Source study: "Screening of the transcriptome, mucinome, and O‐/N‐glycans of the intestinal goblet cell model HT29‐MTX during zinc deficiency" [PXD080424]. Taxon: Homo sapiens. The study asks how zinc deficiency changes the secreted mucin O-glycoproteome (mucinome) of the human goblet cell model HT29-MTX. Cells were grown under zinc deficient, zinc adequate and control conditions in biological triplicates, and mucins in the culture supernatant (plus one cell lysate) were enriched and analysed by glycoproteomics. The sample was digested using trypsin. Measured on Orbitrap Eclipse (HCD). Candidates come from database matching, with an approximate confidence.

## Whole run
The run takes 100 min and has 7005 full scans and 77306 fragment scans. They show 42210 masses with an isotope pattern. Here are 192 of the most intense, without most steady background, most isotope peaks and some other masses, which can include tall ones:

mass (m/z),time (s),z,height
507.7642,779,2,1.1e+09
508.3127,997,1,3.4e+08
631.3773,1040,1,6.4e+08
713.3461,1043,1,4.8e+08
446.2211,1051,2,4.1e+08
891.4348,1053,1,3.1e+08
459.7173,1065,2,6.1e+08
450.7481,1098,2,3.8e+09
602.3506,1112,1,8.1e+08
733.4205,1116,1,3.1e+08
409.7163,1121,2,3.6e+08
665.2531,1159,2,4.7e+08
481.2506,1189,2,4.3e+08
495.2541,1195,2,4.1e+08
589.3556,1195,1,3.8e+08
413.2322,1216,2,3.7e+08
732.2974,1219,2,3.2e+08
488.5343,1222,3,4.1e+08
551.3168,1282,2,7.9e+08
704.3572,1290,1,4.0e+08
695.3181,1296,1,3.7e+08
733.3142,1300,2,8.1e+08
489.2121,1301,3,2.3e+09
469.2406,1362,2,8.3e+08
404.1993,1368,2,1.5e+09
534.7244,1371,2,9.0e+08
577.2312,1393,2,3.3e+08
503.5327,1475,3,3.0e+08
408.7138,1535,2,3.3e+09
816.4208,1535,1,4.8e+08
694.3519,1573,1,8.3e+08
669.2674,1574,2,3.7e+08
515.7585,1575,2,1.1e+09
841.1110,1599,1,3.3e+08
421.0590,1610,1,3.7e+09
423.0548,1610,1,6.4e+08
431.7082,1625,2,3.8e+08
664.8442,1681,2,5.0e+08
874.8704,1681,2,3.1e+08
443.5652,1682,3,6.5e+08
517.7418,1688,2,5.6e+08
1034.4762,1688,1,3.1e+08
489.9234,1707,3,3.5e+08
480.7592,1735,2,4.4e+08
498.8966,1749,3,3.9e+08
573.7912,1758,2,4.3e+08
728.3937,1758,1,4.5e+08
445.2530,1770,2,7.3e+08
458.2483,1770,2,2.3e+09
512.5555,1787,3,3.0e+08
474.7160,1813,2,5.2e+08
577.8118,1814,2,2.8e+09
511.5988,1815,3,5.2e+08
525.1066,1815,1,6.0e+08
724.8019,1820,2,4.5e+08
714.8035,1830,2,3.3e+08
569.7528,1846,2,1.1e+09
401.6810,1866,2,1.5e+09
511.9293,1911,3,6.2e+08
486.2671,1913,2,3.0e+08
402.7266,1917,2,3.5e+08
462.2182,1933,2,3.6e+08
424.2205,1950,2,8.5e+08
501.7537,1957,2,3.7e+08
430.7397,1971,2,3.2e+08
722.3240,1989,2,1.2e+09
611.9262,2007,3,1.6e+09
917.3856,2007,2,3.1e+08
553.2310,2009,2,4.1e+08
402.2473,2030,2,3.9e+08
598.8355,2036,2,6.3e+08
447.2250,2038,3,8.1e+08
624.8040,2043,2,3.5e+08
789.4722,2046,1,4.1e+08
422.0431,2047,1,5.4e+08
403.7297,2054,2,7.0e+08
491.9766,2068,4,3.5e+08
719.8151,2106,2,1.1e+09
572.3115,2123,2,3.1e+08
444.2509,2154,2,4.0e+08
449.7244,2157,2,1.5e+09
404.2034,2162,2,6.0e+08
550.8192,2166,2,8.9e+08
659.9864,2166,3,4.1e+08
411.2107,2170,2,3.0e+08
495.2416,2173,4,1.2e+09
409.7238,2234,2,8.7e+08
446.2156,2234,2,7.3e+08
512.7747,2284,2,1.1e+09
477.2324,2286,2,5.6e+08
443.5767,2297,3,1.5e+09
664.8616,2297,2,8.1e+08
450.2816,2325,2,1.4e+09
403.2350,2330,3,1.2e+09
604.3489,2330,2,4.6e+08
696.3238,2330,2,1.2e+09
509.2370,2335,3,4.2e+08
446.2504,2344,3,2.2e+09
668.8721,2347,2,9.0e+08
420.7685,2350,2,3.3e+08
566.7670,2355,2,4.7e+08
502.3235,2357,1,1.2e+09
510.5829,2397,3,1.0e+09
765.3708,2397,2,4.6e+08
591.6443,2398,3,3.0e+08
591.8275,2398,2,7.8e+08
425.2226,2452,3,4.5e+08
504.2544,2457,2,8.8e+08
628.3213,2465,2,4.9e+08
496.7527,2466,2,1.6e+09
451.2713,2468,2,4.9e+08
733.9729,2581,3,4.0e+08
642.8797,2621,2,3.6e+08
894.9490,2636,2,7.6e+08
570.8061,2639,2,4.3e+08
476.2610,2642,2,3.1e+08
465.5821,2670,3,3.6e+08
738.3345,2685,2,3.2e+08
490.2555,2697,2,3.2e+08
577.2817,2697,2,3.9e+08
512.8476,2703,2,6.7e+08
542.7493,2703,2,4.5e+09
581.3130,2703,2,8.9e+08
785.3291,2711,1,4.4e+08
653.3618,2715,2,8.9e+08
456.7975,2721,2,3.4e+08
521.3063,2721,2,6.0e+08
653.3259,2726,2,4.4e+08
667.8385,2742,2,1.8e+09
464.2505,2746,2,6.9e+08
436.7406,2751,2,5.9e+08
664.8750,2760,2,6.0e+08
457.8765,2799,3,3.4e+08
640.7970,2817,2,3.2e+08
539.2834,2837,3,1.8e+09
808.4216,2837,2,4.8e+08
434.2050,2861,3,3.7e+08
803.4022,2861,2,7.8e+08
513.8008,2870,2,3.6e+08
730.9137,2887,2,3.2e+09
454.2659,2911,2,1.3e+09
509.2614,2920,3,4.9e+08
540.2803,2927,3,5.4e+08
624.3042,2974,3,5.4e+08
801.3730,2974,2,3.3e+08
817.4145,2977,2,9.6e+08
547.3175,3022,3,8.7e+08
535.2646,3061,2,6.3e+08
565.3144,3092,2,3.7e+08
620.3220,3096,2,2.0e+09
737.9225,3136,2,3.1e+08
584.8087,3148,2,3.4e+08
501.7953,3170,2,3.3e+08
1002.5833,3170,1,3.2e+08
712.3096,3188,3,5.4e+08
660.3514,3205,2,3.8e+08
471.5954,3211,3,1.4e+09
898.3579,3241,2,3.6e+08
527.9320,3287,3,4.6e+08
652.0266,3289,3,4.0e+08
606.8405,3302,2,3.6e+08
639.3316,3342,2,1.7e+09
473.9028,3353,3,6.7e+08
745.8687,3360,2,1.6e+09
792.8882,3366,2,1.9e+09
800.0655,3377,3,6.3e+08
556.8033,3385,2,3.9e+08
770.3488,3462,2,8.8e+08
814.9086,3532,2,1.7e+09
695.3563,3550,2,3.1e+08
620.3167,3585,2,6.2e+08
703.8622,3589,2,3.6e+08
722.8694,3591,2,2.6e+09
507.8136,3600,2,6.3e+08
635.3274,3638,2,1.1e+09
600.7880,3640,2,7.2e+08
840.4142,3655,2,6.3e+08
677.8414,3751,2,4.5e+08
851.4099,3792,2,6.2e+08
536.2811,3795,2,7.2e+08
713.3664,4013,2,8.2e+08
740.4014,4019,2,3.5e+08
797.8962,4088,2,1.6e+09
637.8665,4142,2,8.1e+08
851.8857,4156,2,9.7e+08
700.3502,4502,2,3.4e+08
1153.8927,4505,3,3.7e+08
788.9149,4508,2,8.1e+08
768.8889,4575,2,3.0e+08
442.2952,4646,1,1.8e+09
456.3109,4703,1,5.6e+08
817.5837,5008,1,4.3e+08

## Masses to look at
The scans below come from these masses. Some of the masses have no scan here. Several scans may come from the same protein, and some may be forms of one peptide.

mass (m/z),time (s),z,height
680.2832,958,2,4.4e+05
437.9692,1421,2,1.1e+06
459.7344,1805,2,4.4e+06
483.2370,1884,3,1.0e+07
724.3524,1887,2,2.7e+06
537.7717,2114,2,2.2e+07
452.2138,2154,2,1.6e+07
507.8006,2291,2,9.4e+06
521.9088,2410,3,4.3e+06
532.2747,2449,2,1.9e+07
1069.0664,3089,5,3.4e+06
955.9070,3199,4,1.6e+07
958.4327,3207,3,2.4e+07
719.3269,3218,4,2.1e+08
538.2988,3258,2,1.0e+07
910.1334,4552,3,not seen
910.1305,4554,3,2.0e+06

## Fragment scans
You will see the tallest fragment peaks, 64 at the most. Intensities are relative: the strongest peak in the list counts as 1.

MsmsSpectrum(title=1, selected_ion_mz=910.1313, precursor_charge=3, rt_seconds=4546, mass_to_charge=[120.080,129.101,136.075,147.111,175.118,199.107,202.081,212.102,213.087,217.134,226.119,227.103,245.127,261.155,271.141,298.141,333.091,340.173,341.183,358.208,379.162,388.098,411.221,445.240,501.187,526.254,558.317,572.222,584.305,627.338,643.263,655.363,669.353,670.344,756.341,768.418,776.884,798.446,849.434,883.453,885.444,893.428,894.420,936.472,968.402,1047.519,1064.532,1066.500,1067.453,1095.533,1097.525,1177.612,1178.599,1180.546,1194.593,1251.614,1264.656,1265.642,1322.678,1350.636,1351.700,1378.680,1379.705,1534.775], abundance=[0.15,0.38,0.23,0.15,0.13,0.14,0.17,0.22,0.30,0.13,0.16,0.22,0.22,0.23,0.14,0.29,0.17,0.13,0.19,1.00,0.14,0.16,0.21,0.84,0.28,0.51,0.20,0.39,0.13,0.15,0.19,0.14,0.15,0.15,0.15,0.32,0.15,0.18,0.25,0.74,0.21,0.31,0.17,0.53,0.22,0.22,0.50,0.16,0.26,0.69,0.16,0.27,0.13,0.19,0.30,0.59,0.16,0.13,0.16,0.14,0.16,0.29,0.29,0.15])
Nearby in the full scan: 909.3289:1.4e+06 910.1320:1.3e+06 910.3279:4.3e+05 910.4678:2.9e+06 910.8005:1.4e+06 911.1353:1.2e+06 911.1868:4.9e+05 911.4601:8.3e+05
Assignments: 147.111 [y1+ +K]; 261.155 [y2+ +N]; 445.240 [y4+ +SP]; 558.317 [y5+ +L]; 849.434 [y7+ +YQ]; 936.472 [y8+ +S]; 1064.532 [y9+ +Q]; 1177.612 [y10+ +L]; 1264.656 [y11+ +S]; 1378.680 [y12+ +N]; 1534.775 [y14+ +GV]; 245.127 [b2+ +FP]; 358.208 [b3+ +L]; 584.305 [b5+ +PE]; 768.418 [b7+ +AI]; 883.453 [b8+ +D]; 1095.533 [b10+ +PD]; 1194.593 [b11+ +V]; 1251.614 [b12+ +G]; 129.101 [y1-H2O+]; 341.183 [y3-NH3+]; 669.353 [y6-NH3+]; 1047.519 [y9-NH3+]; 217.134 [a2+]; 199.107 [int PE-CO]; 202.081 [int NS]; 212.102 [int PN]; 213.087 [int DP]; 227.103 [int PE]; 411.221 [int LPEA]; 120.080 [Imm-F]; 136.075 [Imm-Y]
Sequences that fit:
  FPLPEAIDPDVGVNSLQSYQLSPNK, probability 99%
Source protein: Protocadherin gamma-A10 (PCDHGA10, Q9Y5H3)

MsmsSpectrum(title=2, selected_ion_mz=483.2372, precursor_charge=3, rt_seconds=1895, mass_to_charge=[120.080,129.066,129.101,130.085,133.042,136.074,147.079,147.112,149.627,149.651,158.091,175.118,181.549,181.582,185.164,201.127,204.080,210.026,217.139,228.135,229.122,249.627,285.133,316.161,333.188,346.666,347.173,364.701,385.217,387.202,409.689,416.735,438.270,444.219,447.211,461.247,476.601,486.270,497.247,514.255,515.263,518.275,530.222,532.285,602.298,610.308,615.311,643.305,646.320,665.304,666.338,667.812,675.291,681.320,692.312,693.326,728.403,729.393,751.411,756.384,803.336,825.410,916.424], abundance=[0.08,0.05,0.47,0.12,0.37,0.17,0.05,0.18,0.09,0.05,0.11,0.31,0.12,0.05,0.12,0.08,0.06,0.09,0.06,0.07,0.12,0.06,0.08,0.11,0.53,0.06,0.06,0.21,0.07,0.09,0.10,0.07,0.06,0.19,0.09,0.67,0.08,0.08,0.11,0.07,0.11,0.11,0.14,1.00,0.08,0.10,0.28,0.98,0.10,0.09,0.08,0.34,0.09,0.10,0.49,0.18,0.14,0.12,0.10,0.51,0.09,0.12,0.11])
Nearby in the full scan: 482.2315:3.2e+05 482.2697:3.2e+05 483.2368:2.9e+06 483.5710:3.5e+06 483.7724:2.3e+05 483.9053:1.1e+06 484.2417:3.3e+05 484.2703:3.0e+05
Assignments: 175.118 [y1+ +R]; 333.188 [y3+ +SA]; 461.247 [y4+ +Q]; 532.285 [y5+ +A]; 692.312 [y6+ +C[Carbamidomethyl]]; 346.666 [y6++]; 667.812 [y11++]; 229.122 [b2+ +ID]; 385.217 [b3+ +R]; 514.255 [b4+ +E]; 643.305 [b5+ +E]; 756.384 [b6+ +L]; 916.424 [b7+ +C[Carbamidomethyl]]; 158.091 [y1-NH3+]; 316.161 [y3-NH3+]; 444.219 [y4-NH3+]; 515.263 [y5-NH3+]; 675.291 [y6-NH3+]; 201.127 [a2+]; 486.270 [a4+]; 615.311 [a5+]; 530.222 [int DREE]; 133.042 [Imm-C(cam)]
Sequences that fit:
  IDREELC[Carbamidomethyl]AQSAR, probability 80%
  IDREEIC[Carbamidomethyl]AQSAR, probability 15%
The sequence fits with Ile and with Leu.
Source protein: Protocadherin gamma-A10 (PCDHGA10, Q9Y5H3) (or a close relative)

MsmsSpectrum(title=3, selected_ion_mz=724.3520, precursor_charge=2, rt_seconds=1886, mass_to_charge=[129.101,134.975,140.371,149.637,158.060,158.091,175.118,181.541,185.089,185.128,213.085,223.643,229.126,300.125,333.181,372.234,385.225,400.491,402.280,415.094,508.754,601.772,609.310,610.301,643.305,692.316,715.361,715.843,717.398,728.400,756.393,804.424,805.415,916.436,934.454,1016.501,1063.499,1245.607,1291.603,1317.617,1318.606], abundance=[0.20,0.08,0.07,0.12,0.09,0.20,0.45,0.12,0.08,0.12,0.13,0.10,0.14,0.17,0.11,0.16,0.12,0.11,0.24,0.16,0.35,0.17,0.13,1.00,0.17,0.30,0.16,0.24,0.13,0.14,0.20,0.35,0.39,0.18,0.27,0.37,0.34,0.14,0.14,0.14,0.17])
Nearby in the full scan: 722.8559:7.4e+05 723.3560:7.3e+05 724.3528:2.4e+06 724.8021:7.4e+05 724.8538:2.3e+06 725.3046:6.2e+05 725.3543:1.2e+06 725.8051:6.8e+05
Assignments: 175.118 [y1+ +R]; 692.316 [y6+]; 805.415 [y7+ +L]; 934.454 [y8+ +E]; 1063.499 [y9+ +E]; 610.301 [y10++ +R]; 385.225 [b3+ +IDR]; 643.305 [b5+ +EE]; 756.393 [b6+ +L]; 916.436 [b7+ +C[Carbamidomethyl]]; 601.772 [b10++ +AQS]; 158.091 [y1-NH3+]; 229.126 [y2-NH3+]; 1317.617 [y11-NH3+]; 728.400 [a6+]; 715.361 [precursor-H2O++]; 715.843 [precursor-NH3++]
Sequences that fit:
  IDREELC[Carbamidomethyl]AQSAR, probability 80%
  IDREEIC[Carbamidomethyl]AQSAR, probability 15%
The sequence fits with Ile and with Leu.
Source protein: Protocadherin gamma-A10 (PCDHGA10, Q9Y5H3) (or a close relative)

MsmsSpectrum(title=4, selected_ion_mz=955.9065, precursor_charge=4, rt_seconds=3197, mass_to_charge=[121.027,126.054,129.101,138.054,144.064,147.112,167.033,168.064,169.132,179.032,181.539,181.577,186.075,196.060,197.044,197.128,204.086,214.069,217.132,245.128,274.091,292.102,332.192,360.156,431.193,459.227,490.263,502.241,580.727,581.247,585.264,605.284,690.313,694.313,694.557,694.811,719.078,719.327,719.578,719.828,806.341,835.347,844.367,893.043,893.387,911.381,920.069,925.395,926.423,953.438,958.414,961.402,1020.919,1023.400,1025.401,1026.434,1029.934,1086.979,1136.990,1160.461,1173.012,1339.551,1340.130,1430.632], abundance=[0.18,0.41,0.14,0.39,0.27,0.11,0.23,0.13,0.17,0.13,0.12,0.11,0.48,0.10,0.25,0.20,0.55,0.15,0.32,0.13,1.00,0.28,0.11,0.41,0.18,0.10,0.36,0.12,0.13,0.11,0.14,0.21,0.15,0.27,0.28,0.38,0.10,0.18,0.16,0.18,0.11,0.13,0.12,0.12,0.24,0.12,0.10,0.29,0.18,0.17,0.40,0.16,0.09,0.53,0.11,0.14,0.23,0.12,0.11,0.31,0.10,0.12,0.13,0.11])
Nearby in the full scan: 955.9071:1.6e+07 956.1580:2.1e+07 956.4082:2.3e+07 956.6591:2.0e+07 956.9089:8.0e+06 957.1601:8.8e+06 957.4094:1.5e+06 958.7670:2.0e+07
Assignments: 147.112 [y1+ +K]; 332.192 [y3+ +GQ]; 490.263 [y5+ +GT]; 605.284 [y6+ +D]; 835.347 [y8+ +DD]; 1023.400 [y10+ +GM]; 1160.461 [y11+ +H]; 580.727 [y11++]; 961.402 [y19++]; 1029.934 [y20++ +H]; 1136.990 [y22++ +TL]; 893.043 [y26+++]; 925.395 [y27+++ +P]; 694.313 [y27++++]; 197.128 [b2+ +VP]; 459.227 [b4+ +FD]; 129.101 [y1-H2O+]; 1020.919 [y20-H2O++]; 169.132 [a2+]; 138.054 [ox HexNAc fragment]; 144.064 [ox HexNAc fragment]; 168.064 [ox HexNAc-2H2O]; 186.075 [ox HexNAc-H2O]; 204.086 [ox HexNAc]; 274.091 [ox NeuAc-H2O]; 292.102 [ox NeuAc]; 719.078 [Y0++++]; 958.414 [Y0+++]; 217.132 [int PF-CO]; 245.128 [int PF]; 360.156 [int PFD]; 431.193 [int PFDA]; 694.557 [y27++++ isotope]; 694.811 [y27++++ 2nd isotope]; 719.327 [Y0++++ isotope]; 719.578 [Y0++++ 2nd isotope]; 719.828 [Y0++++ 3rd isotope]
Sequences that fit:
  VPFDAATLHTSTAMAAQHGMDDDGTGQK with O-linked sugar of composition HexNAc1Hex1NeuAc2 (+947.323 Da); the site is not settled, probability 90%
Source protein: Gelsolin (GSN, P06396)

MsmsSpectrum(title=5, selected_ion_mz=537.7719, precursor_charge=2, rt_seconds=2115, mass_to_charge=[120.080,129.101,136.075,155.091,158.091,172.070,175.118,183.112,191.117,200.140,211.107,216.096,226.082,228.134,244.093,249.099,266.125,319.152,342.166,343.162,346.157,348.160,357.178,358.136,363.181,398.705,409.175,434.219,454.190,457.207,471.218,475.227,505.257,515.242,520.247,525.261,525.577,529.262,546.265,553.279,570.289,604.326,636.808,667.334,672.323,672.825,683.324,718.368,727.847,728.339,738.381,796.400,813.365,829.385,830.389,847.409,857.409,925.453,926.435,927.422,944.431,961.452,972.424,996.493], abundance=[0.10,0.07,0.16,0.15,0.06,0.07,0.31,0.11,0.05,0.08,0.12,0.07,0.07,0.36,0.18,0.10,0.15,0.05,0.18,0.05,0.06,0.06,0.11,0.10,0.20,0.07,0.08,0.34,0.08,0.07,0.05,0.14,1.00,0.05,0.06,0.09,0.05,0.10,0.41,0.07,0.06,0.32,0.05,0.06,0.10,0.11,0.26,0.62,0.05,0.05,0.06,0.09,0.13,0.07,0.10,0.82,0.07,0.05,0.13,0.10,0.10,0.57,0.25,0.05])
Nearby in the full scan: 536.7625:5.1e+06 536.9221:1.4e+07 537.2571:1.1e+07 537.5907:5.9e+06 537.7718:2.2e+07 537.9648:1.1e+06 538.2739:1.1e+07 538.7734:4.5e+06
Assignments: 175.118 [y1+ +R]; 363.181 [y3+ +GM]; 434.219 [y4+ +A]; 505.257 [y5+ +A]; 604.326 [y6+ +V]; 718.368 [y7+ +N]; 847.409 [y8+ +E]; 961.452 [y9+ +N]; 228.134 [b2+ +IN]; 357.178 [b3+ +E]; 471.218 [b4+ +N]; 570.289 [b5+ +V]; 158.091 [y1-NH3+]; 346.157 [y3-NH3+]; 830.389 [y8-NH3+]; 944.431 [y9-NH3+]; 211.107 [b2-NH3+]; 454.190 [b4-NH3+]; 200.140 [a2+]; 529.262 [precursor-NH3++]; 216.096 [int NE-CO]; 226.082 [int NE-H2O]; 244.093 [int NE]; 343.162 [int ENV]; 358.136 [int NEN]; 457.207 [int NENV]
Sequences that fit:
  INENVAAGMR, probability 99%
Source protein: Protocadherin gamma-A10 (PCDHGA10, Q9Y5H3)
Likely co-fragmented peptide: HQAFEAELHANADR (3+), giving 266.125 [b2+]; 475.227 [y4+]; 546.265 [y5+]; 683.324 [y6+]; 925.453 [y8+]; 926.435 [b8+]; 996.493 [y9+]

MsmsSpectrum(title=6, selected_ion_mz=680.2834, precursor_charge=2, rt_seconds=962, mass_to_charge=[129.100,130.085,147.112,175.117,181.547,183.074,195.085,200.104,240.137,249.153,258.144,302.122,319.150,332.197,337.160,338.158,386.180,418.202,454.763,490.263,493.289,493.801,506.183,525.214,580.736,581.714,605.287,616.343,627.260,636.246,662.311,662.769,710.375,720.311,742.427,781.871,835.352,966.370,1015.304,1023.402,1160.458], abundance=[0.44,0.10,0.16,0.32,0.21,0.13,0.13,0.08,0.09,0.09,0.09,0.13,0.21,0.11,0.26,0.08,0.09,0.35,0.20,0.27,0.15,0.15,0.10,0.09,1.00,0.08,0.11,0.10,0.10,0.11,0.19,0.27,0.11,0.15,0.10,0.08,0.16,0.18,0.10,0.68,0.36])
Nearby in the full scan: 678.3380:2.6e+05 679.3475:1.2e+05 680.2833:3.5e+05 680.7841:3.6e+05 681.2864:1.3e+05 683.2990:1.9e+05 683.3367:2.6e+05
Assignments: 147.112 [y1+ +K]; 332.197 [y3+ +GQ]; 490.263 [y5+ +GT]; 605.287 [y6+ +D]; 720.311 [y7+ +D]; 835.352 [y8+ +D]; 966.370 [y9+ +M]; 1023.402 [y10+ +G]; 1160.458 [y11+ +H]; 580.736 [y11++]; 200.104 [b2+ +AQ]; 337.160 [b3+ +H]; 525.214 [b5+ +GM]; 129.100 [y1-H2O+]; 130.085 [y1-NH3+]; 258.144 [y2-NH3+]; 636.246 [y12-NH3++]; 183.074 [b2-NH3+]; 319.150 [b3-H2O+]; 506.183 [b10-NH3++]; 195.085 [int HG]
Sequences that fit:
  AQHGMDDDGTGQK, probability 99%
Source protein: Gelsolin (GSN, P06396)

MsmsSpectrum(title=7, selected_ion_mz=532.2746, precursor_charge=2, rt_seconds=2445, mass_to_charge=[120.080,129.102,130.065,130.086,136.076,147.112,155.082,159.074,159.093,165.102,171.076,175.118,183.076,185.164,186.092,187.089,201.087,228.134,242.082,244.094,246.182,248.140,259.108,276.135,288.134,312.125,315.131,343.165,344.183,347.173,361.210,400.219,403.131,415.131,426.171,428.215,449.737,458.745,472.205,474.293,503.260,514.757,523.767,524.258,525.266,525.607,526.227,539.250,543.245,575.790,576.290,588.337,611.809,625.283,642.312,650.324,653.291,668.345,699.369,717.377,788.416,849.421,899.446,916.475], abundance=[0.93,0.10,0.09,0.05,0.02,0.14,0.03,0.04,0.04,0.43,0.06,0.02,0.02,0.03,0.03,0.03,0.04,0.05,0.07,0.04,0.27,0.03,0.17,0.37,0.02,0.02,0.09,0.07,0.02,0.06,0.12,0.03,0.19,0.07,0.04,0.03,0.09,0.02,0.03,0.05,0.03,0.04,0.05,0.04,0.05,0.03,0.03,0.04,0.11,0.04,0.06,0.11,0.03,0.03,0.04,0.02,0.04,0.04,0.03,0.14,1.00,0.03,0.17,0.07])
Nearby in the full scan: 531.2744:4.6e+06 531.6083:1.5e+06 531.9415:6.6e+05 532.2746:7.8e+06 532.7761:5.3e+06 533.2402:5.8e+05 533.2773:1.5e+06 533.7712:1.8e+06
Assignments: 147.112 [y1+ +K]; 246.182 [y2+ +V]; 361.210 [y3+ +D]; 474.293 [y4+ +L]; 588.337 [y5+ +N]; 717.377 [y6+ +E]; 788.416 [y7+ +A]; 916.475 [y8+ +Q]; 458.745 [y8++]; 276.135 [b2+ +FQ]; 347.173 [b3+ +A]; 129.102 [y1-H2O+]; 130.086 [y1-NH3+]; 344.183 [y3-NH3+]; 699.369 [y6-H2O+]; 899.446 [y8-NH3+]; 449.737 [y8-H2O++]; 259.108 [b2-NH3+]; 248.140 [a2+]; 523.767 [precursor-NH3++]; 183.076 [int AE-H2O]; 201.087 [int AE]; 228.134 [int NL]; 244.094 [int EN]; 315.131 [int AEN]; 343.165 [int NLD]; 428.215 [int AENL]; 472.205 [int ENLD]; 120.080 [Imm-F]
Sequences that fit:
  FQAENLDVK, probability 99%
Source protein: Protocadherin gamma-A10 (PCDHGA10, Q9Y5H3)

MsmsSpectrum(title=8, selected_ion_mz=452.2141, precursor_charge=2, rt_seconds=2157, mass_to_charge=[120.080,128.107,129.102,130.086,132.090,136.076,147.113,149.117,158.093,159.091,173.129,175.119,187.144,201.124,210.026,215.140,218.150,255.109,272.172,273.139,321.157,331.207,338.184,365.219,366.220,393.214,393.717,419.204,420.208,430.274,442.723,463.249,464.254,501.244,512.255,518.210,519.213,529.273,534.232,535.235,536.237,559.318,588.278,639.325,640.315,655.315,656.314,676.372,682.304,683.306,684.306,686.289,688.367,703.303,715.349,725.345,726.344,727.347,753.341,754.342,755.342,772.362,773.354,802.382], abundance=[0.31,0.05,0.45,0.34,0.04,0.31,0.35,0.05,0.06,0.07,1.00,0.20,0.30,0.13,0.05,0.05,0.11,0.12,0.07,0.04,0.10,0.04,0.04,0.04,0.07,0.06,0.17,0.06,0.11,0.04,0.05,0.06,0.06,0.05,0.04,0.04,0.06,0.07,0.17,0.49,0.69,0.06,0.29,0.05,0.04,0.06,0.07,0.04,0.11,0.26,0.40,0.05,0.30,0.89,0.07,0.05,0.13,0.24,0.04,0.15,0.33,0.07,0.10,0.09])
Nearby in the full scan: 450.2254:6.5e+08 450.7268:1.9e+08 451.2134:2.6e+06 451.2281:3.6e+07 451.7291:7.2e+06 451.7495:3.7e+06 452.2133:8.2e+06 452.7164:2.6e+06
Assignments: 175.119 [y1+ +R]; 338.184 [y2+ +Y]; 501.244 [y3+ +Y]; 588.278 [y4+ +S]; 703.303 [y5+ +D]; 201.124 [b2+ +SI]; 158.093 [y1-NH3+]; 321.157 [y2-NH3+]; 686.289 [y5-NH3+]; 173.129 [a2+]; 136.076 [Imm-Y]
Sequences that fit:
  SIDSYYR, probability 99%
Source protein: Protocadherin gamma-A10 (PCDHGA10, Q9Y5H3)
Likely co-fragmented peptide: TIEEVVGR (2+), giving 215.140 [b2+]; 331.207 [y3+]; 430.274 [y4+]; 559.318 [y5+]; 688.367 [y6+]

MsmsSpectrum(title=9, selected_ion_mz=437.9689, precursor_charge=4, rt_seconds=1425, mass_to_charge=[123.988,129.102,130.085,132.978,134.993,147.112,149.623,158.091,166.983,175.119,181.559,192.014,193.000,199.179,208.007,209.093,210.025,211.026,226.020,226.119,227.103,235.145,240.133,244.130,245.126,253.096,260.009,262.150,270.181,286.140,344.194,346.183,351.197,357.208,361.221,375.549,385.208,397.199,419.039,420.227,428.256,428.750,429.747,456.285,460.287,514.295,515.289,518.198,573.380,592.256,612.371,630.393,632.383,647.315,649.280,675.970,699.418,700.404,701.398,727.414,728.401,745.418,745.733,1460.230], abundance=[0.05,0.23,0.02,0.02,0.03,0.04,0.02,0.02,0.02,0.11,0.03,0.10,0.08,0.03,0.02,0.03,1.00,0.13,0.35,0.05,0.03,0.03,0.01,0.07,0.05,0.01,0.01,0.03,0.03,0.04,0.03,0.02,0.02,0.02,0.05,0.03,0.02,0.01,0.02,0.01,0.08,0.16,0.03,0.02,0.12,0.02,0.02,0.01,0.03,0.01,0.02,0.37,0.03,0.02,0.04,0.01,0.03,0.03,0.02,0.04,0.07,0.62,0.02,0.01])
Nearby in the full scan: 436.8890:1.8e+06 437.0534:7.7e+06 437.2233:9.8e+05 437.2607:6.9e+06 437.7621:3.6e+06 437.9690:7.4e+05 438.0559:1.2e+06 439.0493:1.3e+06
Assignments: -
Sequences that fit: none found

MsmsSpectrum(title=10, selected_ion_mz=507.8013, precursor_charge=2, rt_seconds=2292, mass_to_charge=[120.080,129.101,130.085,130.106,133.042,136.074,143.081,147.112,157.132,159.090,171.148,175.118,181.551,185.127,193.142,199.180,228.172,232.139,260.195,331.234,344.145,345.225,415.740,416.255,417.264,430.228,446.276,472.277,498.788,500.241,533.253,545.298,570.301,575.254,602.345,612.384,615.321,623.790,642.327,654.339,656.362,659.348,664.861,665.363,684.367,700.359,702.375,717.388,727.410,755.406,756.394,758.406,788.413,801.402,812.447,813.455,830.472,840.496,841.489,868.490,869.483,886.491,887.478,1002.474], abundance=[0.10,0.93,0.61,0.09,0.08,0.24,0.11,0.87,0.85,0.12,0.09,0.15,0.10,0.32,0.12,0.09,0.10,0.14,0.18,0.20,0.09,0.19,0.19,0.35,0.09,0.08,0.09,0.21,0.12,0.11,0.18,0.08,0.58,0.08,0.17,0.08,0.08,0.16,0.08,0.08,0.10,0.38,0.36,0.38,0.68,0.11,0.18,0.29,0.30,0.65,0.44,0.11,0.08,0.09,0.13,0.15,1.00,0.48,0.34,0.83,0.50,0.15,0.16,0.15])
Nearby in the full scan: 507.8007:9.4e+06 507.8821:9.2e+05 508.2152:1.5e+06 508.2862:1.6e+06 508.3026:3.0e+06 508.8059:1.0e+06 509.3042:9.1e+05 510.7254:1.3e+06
Assignments: 147.112 [y1+ +K]; 260.195 [y2+ +L]; 331.234 [y3+ +A]; 717.388 [y6+ +DRD]; 830.472 [y7+ +L]; 415.740 [y7++]; 472.277 [y8++ +L]; 185.127 [b2+ +AL]; 684.367 [b6+]; 755.406 [b7+ +A]; 868.490 [b8+ +L]; 129.101 [y1-H2O+]; 130.085 [y1-NH3+]; 700.359 [y6-NH3+]; 813.455 [y7-NH3+]; 157.132 [a2+]; 727.410 [a7+]; 840.496 [a8+]; 498.788 [precursor-H2O++]; 130.106 [y1-H2O+ isotope]
Sequences that fit:
  ALLDRDALK, probability 99%
Source protein: Protocadherin gamma-A10 (PCDHGA10, Q9Y5H3) (or a close relative)

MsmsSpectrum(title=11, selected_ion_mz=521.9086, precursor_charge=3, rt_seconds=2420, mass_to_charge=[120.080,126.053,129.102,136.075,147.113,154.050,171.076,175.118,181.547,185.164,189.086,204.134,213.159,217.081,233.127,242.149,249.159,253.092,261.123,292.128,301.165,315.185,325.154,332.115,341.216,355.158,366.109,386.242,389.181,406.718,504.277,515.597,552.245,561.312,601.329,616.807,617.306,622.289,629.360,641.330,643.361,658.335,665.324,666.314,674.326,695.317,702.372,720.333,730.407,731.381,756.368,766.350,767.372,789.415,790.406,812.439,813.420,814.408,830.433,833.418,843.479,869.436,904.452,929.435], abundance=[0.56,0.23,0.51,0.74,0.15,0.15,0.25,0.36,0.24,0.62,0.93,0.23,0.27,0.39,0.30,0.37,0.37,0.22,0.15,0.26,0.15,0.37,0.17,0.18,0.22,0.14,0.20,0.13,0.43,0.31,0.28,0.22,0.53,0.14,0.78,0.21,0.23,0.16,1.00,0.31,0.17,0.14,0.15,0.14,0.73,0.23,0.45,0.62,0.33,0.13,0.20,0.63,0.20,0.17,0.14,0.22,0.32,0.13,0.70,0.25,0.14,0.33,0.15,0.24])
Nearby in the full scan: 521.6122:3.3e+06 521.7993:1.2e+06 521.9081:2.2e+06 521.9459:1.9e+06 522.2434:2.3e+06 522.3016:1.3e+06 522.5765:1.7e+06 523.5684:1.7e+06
Assignments: 147.113 [y1+ +K]; 204.134 [y2+ +G]; 504.277 [y5+ +GKD]; 641.330 [y6+ +H]; 756.368 [y7+ +D]; 869.436 [y8+ +L]; 616.807 [y11++ +CFI]; 674.326 [y12++ +D]; 217.081 [b2+ +SE]; 332.115 [b3+ +D]; 129.102 [y1-H2O+]; 665.324 [y12-H2O++]; 189.086 [a2+]; 366.109 [int DCF]; 120.080 [Imm-F]; 617.306 [y11++ isotope]
Sequences that fit:
  SEDCFILDHGKDGK, probability 99%
Source protein: Gelsolin (GSN, P06396)

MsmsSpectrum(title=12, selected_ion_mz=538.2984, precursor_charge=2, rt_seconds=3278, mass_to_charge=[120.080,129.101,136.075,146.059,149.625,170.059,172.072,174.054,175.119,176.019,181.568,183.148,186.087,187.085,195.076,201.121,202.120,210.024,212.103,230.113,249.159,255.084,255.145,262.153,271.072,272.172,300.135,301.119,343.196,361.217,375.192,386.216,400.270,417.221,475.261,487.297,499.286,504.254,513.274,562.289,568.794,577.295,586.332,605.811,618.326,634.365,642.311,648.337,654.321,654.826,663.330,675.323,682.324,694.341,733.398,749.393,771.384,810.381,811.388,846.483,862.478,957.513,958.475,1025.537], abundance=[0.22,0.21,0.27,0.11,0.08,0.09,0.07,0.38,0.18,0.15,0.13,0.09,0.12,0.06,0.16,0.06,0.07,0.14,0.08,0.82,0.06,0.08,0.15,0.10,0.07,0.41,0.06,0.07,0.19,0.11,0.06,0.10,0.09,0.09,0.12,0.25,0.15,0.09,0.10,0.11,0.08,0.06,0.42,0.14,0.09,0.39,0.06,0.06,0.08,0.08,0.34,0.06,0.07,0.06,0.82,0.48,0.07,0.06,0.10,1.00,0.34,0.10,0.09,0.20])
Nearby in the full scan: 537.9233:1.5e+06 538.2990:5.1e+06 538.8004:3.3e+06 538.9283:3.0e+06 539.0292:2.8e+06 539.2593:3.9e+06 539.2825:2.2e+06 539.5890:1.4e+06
Assignments: 175.119 [y1+ +R]; 272.172 [y2+ +P]; 386.216 [y3+ +N]; 586.332 [y5+ +SL]; 733.398 [y6+ +F]; 846.483 [y7+ +L]; 230.113 [b2+ +TQ]; 343.196 [b3+ +L]; 577.295 [b5+ +FS]; 255.145 [y2-NH3+]; 957.513 [y8-NH3+]; 212.103 [b2-H2O+]; 202.120 [a2+]; 201.121 [int SL]; 120.080 [Imm-F]
Sequences that fit:
  TQLFSLNPR, probability 99%
Source protein: Protocadherin gamma-A10 (PCDHGA10, Q9Y5H3) (or a close relative)

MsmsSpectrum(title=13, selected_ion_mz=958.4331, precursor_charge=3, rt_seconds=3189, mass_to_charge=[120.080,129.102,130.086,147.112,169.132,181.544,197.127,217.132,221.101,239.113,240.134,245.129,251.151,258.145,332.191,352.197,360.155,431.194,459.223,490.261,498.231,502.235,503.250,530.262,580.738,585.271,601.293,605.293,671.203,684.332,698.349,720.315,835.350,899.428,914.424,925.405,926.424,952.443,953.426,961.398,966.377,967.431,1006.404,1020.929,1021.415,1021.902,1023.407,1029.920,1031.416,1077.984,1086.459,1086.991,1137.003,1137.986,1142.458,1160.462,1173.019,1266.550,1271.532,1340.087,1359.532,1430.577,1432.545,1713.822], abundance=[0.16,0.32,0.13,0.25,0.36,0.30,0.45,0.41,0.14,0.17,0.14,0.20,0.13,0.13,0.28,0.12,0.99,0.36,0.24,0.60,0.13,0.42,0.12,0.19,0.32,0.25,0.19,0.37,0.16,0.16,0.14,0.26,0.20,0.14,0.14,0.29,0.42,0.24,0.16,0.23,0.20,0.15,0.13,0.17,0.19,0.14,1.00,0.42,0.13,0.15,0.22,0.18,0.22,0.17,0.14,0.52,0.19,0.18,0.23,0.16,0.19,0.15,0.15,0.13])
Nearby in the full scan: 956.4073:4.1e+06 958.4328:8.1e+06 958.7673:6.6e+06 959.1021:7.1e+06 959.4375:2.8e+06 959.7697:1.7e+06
Against scan 6, this peptide measures about 1513.73 Da heavier. Recurring here: scan 6's y5+, y6+, y7+, y8+, y9+, y10+, y11+ and y11++. Moved by the same mass: scan 6's b2+ to 1713.822 (b17+ here).
Assignments: 147.112 [y1+ +K]; 332.191 [y3+ +GQ]; 490.261 [y5+ +GT]; 605.293 [y6+ +D]; 720.315 [y7+ +D]; 835.350 [y8+ +D]; 966.377 [y9+ +M]; 1023.407 [y10+ +G]; 1160.462 [y11+ +H]; 580.738 [y11++]; 1430.577 [y14+ +AAQ]; 961.398 [y19++]; 1029.920 [y20++ +H]; 1086.459 [y21++ +L]; 1137.003 [y22++ +T]; 925.405 [y27+++]; 197.127 [b2+ +VP]; 459.223 [b4+ +FD]; 530.262 [b5+ +A]; 601.293 [b6+ +A]; 1713.822 [b17+]; 1271.532 [b25++]; 129.102 [y1-H2O+]; 130.086 [y1-NH3+]; 258.145 [y2-NH3+]; 1142.458 [y11-H2O+]; 1020.929 [y20-H2O++]; 1021.415 [y20-NH3++]; 1077.984 [y21-NH3++]; 684.332 [b7-H2O+]; 169.132 [a2+]; 952.443 [precursor-H2O+++]; 217.132 [int PF-CO]; 221.101 [int HT-H2O]; 239.113 [int HT]; 245.129 [int PF]; 251.151 [int LH]; 352.197 [int TLH]; 360.155 [int PFD]; 431.194 [int PFDA]; 120.080 [Imm-F]
Sequences that fit:
  VPFDAATLHTSTAMAAQHGMDDDGTGQK, probability 99%
Source protein: Gelsolin (GSN, P06396)

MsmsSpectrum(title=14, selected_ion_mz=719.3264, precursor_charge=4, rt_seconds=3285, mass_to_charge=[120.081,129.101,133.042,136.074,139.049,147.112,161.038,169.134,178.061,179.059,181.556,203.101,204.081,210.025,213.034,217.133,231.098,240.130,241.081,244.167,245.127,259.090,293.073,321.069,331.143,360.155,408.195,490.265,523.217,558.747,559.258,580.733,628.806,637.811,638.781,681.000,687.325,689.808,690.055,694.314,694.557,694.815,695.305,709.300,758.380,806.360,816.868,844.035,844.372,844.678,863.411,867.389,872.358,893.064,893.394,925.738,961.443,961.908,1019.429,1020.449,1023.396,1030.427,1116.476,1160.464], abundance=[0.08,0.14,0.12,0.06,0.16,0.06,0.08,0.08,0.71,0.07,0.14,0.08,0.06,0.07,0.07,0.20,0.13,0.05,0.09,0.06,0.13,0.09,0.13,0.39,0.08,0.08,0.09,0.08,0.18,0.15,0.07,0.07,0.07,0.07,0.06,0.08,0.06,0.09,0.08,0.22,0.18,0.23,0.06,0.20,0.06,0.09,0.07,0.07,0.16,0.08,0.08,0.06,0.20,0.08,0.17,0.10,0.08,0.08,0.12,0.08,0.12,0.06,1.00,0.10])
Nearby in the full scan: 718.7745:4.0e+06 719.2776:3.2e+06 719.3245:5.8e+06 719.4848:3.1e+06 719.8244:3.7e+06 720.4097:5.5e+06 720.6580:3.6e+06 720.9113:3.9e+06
Assignments: 147.112 [y1+ +K]; 490.265 [y5+]; 1023.396 [y10+]; 1160.464 [y11+ +H]; 580.733 [y11++]; 844.035 [y25+++]; 893.064 [y26+++ +F]; 129.101 [y1-H2O+]; 169.134 [a2+]; 120.081 [Imm-F]; 844.372 [y25+++ isotope]; 893.394 [y26+++ isotope]
Sequences that fit:
  VPFDAATLHTSTAMAAQHGMDDDGTGQK as its M+1 isotope, probability 55%
Source protein: Gelsolin (GSN, P06396), if the peptide is right

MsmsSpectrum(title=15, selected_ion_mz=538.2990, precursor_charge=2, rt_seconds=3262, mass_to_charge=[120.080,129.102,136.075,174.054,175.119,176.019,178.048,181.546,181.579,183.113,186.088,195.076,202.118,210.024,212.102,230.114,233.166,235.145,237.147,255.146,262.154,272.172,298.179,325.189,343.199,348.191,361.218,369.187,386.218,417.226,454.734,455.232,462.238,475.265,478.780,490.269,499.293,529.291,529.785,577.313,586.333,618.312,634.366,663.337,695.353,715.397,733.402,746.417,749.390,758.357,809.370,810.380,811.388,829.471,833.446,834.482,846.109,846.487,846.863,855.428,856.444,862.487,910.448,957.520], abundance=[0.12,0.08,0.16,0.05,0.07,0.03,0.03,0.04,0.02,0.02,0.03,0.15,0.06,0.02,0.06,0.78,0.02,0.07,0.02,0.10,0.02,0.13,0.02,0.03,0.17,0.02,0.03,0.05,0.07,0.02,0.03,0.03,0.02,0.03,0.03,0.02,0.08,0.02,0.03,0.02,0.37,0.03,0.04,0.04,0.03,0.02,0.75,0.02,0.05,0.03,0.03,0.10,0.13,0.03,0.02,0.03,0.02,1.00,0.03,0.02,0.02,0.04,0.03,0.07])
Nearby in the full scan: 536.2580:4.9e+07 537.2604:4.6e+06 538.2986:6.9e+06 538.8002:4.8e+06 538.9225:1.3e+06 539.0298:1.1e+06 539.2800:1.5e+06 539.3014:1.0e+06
The same precursor as scan 12 and at about the same time. Recurring here: that scan's b2+, b3+, y1+, y2+, y3+, y5+, y6+ and y7+.
Assignments: 175.119 [y1+ +R]; 272.172 [y2+ +P]; 386.218 [y3+ +N]; 586.333 [y5+ +SL]; 733.402 [y6+ +F]; 846.487 [y7+ +L]; 230.114 [b2+ +TQ]; 343.199 [b3+ +L]; 490.269 [b4+ +F]; 255.146 [y2-NH3+]; 369.187 [y3-NH3+]; 715.397 [y6-H2O+]; 957.520 [y8-NH3+]; 212.102 [b2-H2O+]; 325.189 [b3-H2O+]; 202.118 [a2+]; 529.291 [precursor-H2O++]; 529.785 [precursor-NH3++]; 348.191 [int LFS]; 462.238 [int FSLN]; 120.080 [Imm-F]
Sequences that fit:
  TQLFSLNPR, probability 99%
Source protein: Protocadherin gamma-A10 (PCDHGA10, Q9Y5H3) (or a close relative)

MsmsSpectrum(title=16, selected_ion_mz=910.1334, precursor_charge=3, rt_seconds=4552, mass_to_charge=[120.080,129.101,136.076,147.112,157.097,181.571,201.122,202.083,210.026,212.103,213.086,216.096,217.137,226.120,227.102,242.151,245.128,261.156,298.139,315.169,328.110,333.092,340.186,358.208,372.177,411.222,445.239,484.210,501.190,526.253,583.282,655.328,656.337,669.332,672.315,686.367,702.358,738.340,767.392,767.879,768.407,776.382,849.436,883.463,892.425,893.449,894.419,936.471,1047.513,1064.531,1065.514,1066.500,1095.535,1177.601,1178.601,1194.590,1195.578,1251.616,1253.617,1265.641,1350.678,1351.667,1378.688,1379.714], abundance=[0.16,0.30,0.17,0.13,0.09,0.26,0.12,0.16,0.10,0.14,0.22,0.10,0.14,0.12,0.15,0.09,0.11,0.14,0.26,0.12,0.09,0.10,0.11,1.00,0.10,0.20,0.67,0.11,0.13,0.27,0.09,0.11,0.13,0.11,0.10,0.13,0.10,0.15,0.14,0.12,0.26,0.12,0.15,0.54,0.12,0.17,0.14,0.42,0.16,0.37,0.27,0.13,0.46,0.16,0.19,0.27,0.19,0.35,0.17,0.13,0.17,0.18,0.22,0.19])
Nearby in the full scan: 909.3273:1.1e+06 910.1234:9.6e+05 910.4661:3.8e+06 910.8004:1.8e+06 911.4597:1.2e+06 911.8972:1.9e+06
Same precursor as scan 1 and at about the same time. Recurring here: scan 1's y1+, y2+, y4+, y7+, y8+, y9+, y10+ and y12+.
Assignments: 147.112 [y1+ +K]; 261.156 [y2+ +N]; 445.239 [y4+ +SP]; 686.367 [y6+ +QL]; 849.436 [y7+ +Y]; 936.471 [y8+ +S]; 1064.531 [y9+ +Q]; 1177.601 [y10+ +L]; 1378.688 [y12+ +NS]; 767.879 [y14++ +GV]; 245.128 [b2+ +FP]; 358.208 [b3+ +L]; 883.463 [b8+]; 1095.535 [b10+ +PD]; 1194.590 [b11+ +V]; 1251.616 [b12+ +G]; 1350.678 [b13+ +V]; 129.101 [y1-H2O+]; 1047.513 [y9-NH3+]; 217.137 [a2+]; 157.097 [int VG]; 201.122 [int SL]; 202.083 [int NS]; 212.103 [int PN]; 213.086 [int DP]; 216.096 [int QS]; 227.102 [int PE]; 242.151 [int LQ]; 298.139 [int PEA]; 328.110 [int DPD]; 340.186 [int LPE]; 411.222 [int LPEA]; 120.080 [Imm-F]; 136.076 [Imm-Y]; 1178.601 [y10+ isotope]
Sequences that fit:
  FPLPEAIDPDVGVNSLQSYQLSPNK, probability 99%
Source protein: Protocadherin gamma-A10 (PCDHGA10, Q9Y5H3)

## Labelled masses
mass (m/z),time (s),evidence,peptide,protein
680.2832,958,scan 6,AQHGMDDDGTGQK,GSN
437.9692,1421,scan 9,unassigned,-
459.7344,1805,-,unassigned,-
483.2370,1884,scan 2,IDREELC[Carbamidomethyl]AQSAR (I or L uncertain),PCDHGA10 (or a close relative)
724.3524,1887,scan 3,IDREELC[Carbamidomethyl]AQSAR (I or L uncertain),PCDHGA10 (or a close relative)
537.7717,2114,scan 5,INENVAAGMR,PCDHGA10
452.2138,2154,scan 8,SIDSYYR,PCDHGA10
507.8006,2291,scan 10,ALLDRDALK,PCDHGA10 (or a close relative)
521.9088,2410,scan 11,SEDCFILDHGKDGK,GSN
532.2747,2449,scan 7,FQAENLDVK,PCDHGA10
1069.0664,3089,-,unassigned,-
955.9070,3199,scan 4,VPFDAATLHTSTAMAAQHGMDDDGTGQK with O-linked sugar of composition HexNAc1Hex1NeuAc2 (+947.323 Da); the site is not settled,GSN
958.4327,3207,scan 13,VPFDAATLHTSTAMAAQHGMDDDGTGQK,GSN
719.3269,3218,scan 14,VPFDAATLHTSTAMAAQHGMDDDGTGQK as its M+1 isotope (uncertain),"GSN, if the peptide is right"
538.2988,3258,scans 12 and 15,TQLFSLNPR,PCDHGA10 (or a close relative)
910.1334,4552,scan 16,FPLPEAIDPDVGVNSLQSYQLSPNK,PCDHGA10
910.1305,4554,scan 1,FPLPEAIDPDVGVNSLQSYQLSPNK,PCDHGA10

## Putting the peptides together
- Scans 1, 2, 3, 5, 7, 8, 10, 12, 15 and 16: 7 peptides of Protocadherin gamma-A10 (PCDHGA10, Q9Y5H3). These scans cover residues 76-84, 94-105, 137-180, 401-407 and 635-643 of its 936 residues. 3 of the peptides could also come from a close relative.
- Scans 4, 6, 11 and 13: 3 peptides of Gelsolin (GSN, P06396). These scans cover residues 328-341 and 420-447 of its 782 residues. Scan 14 may belong here too.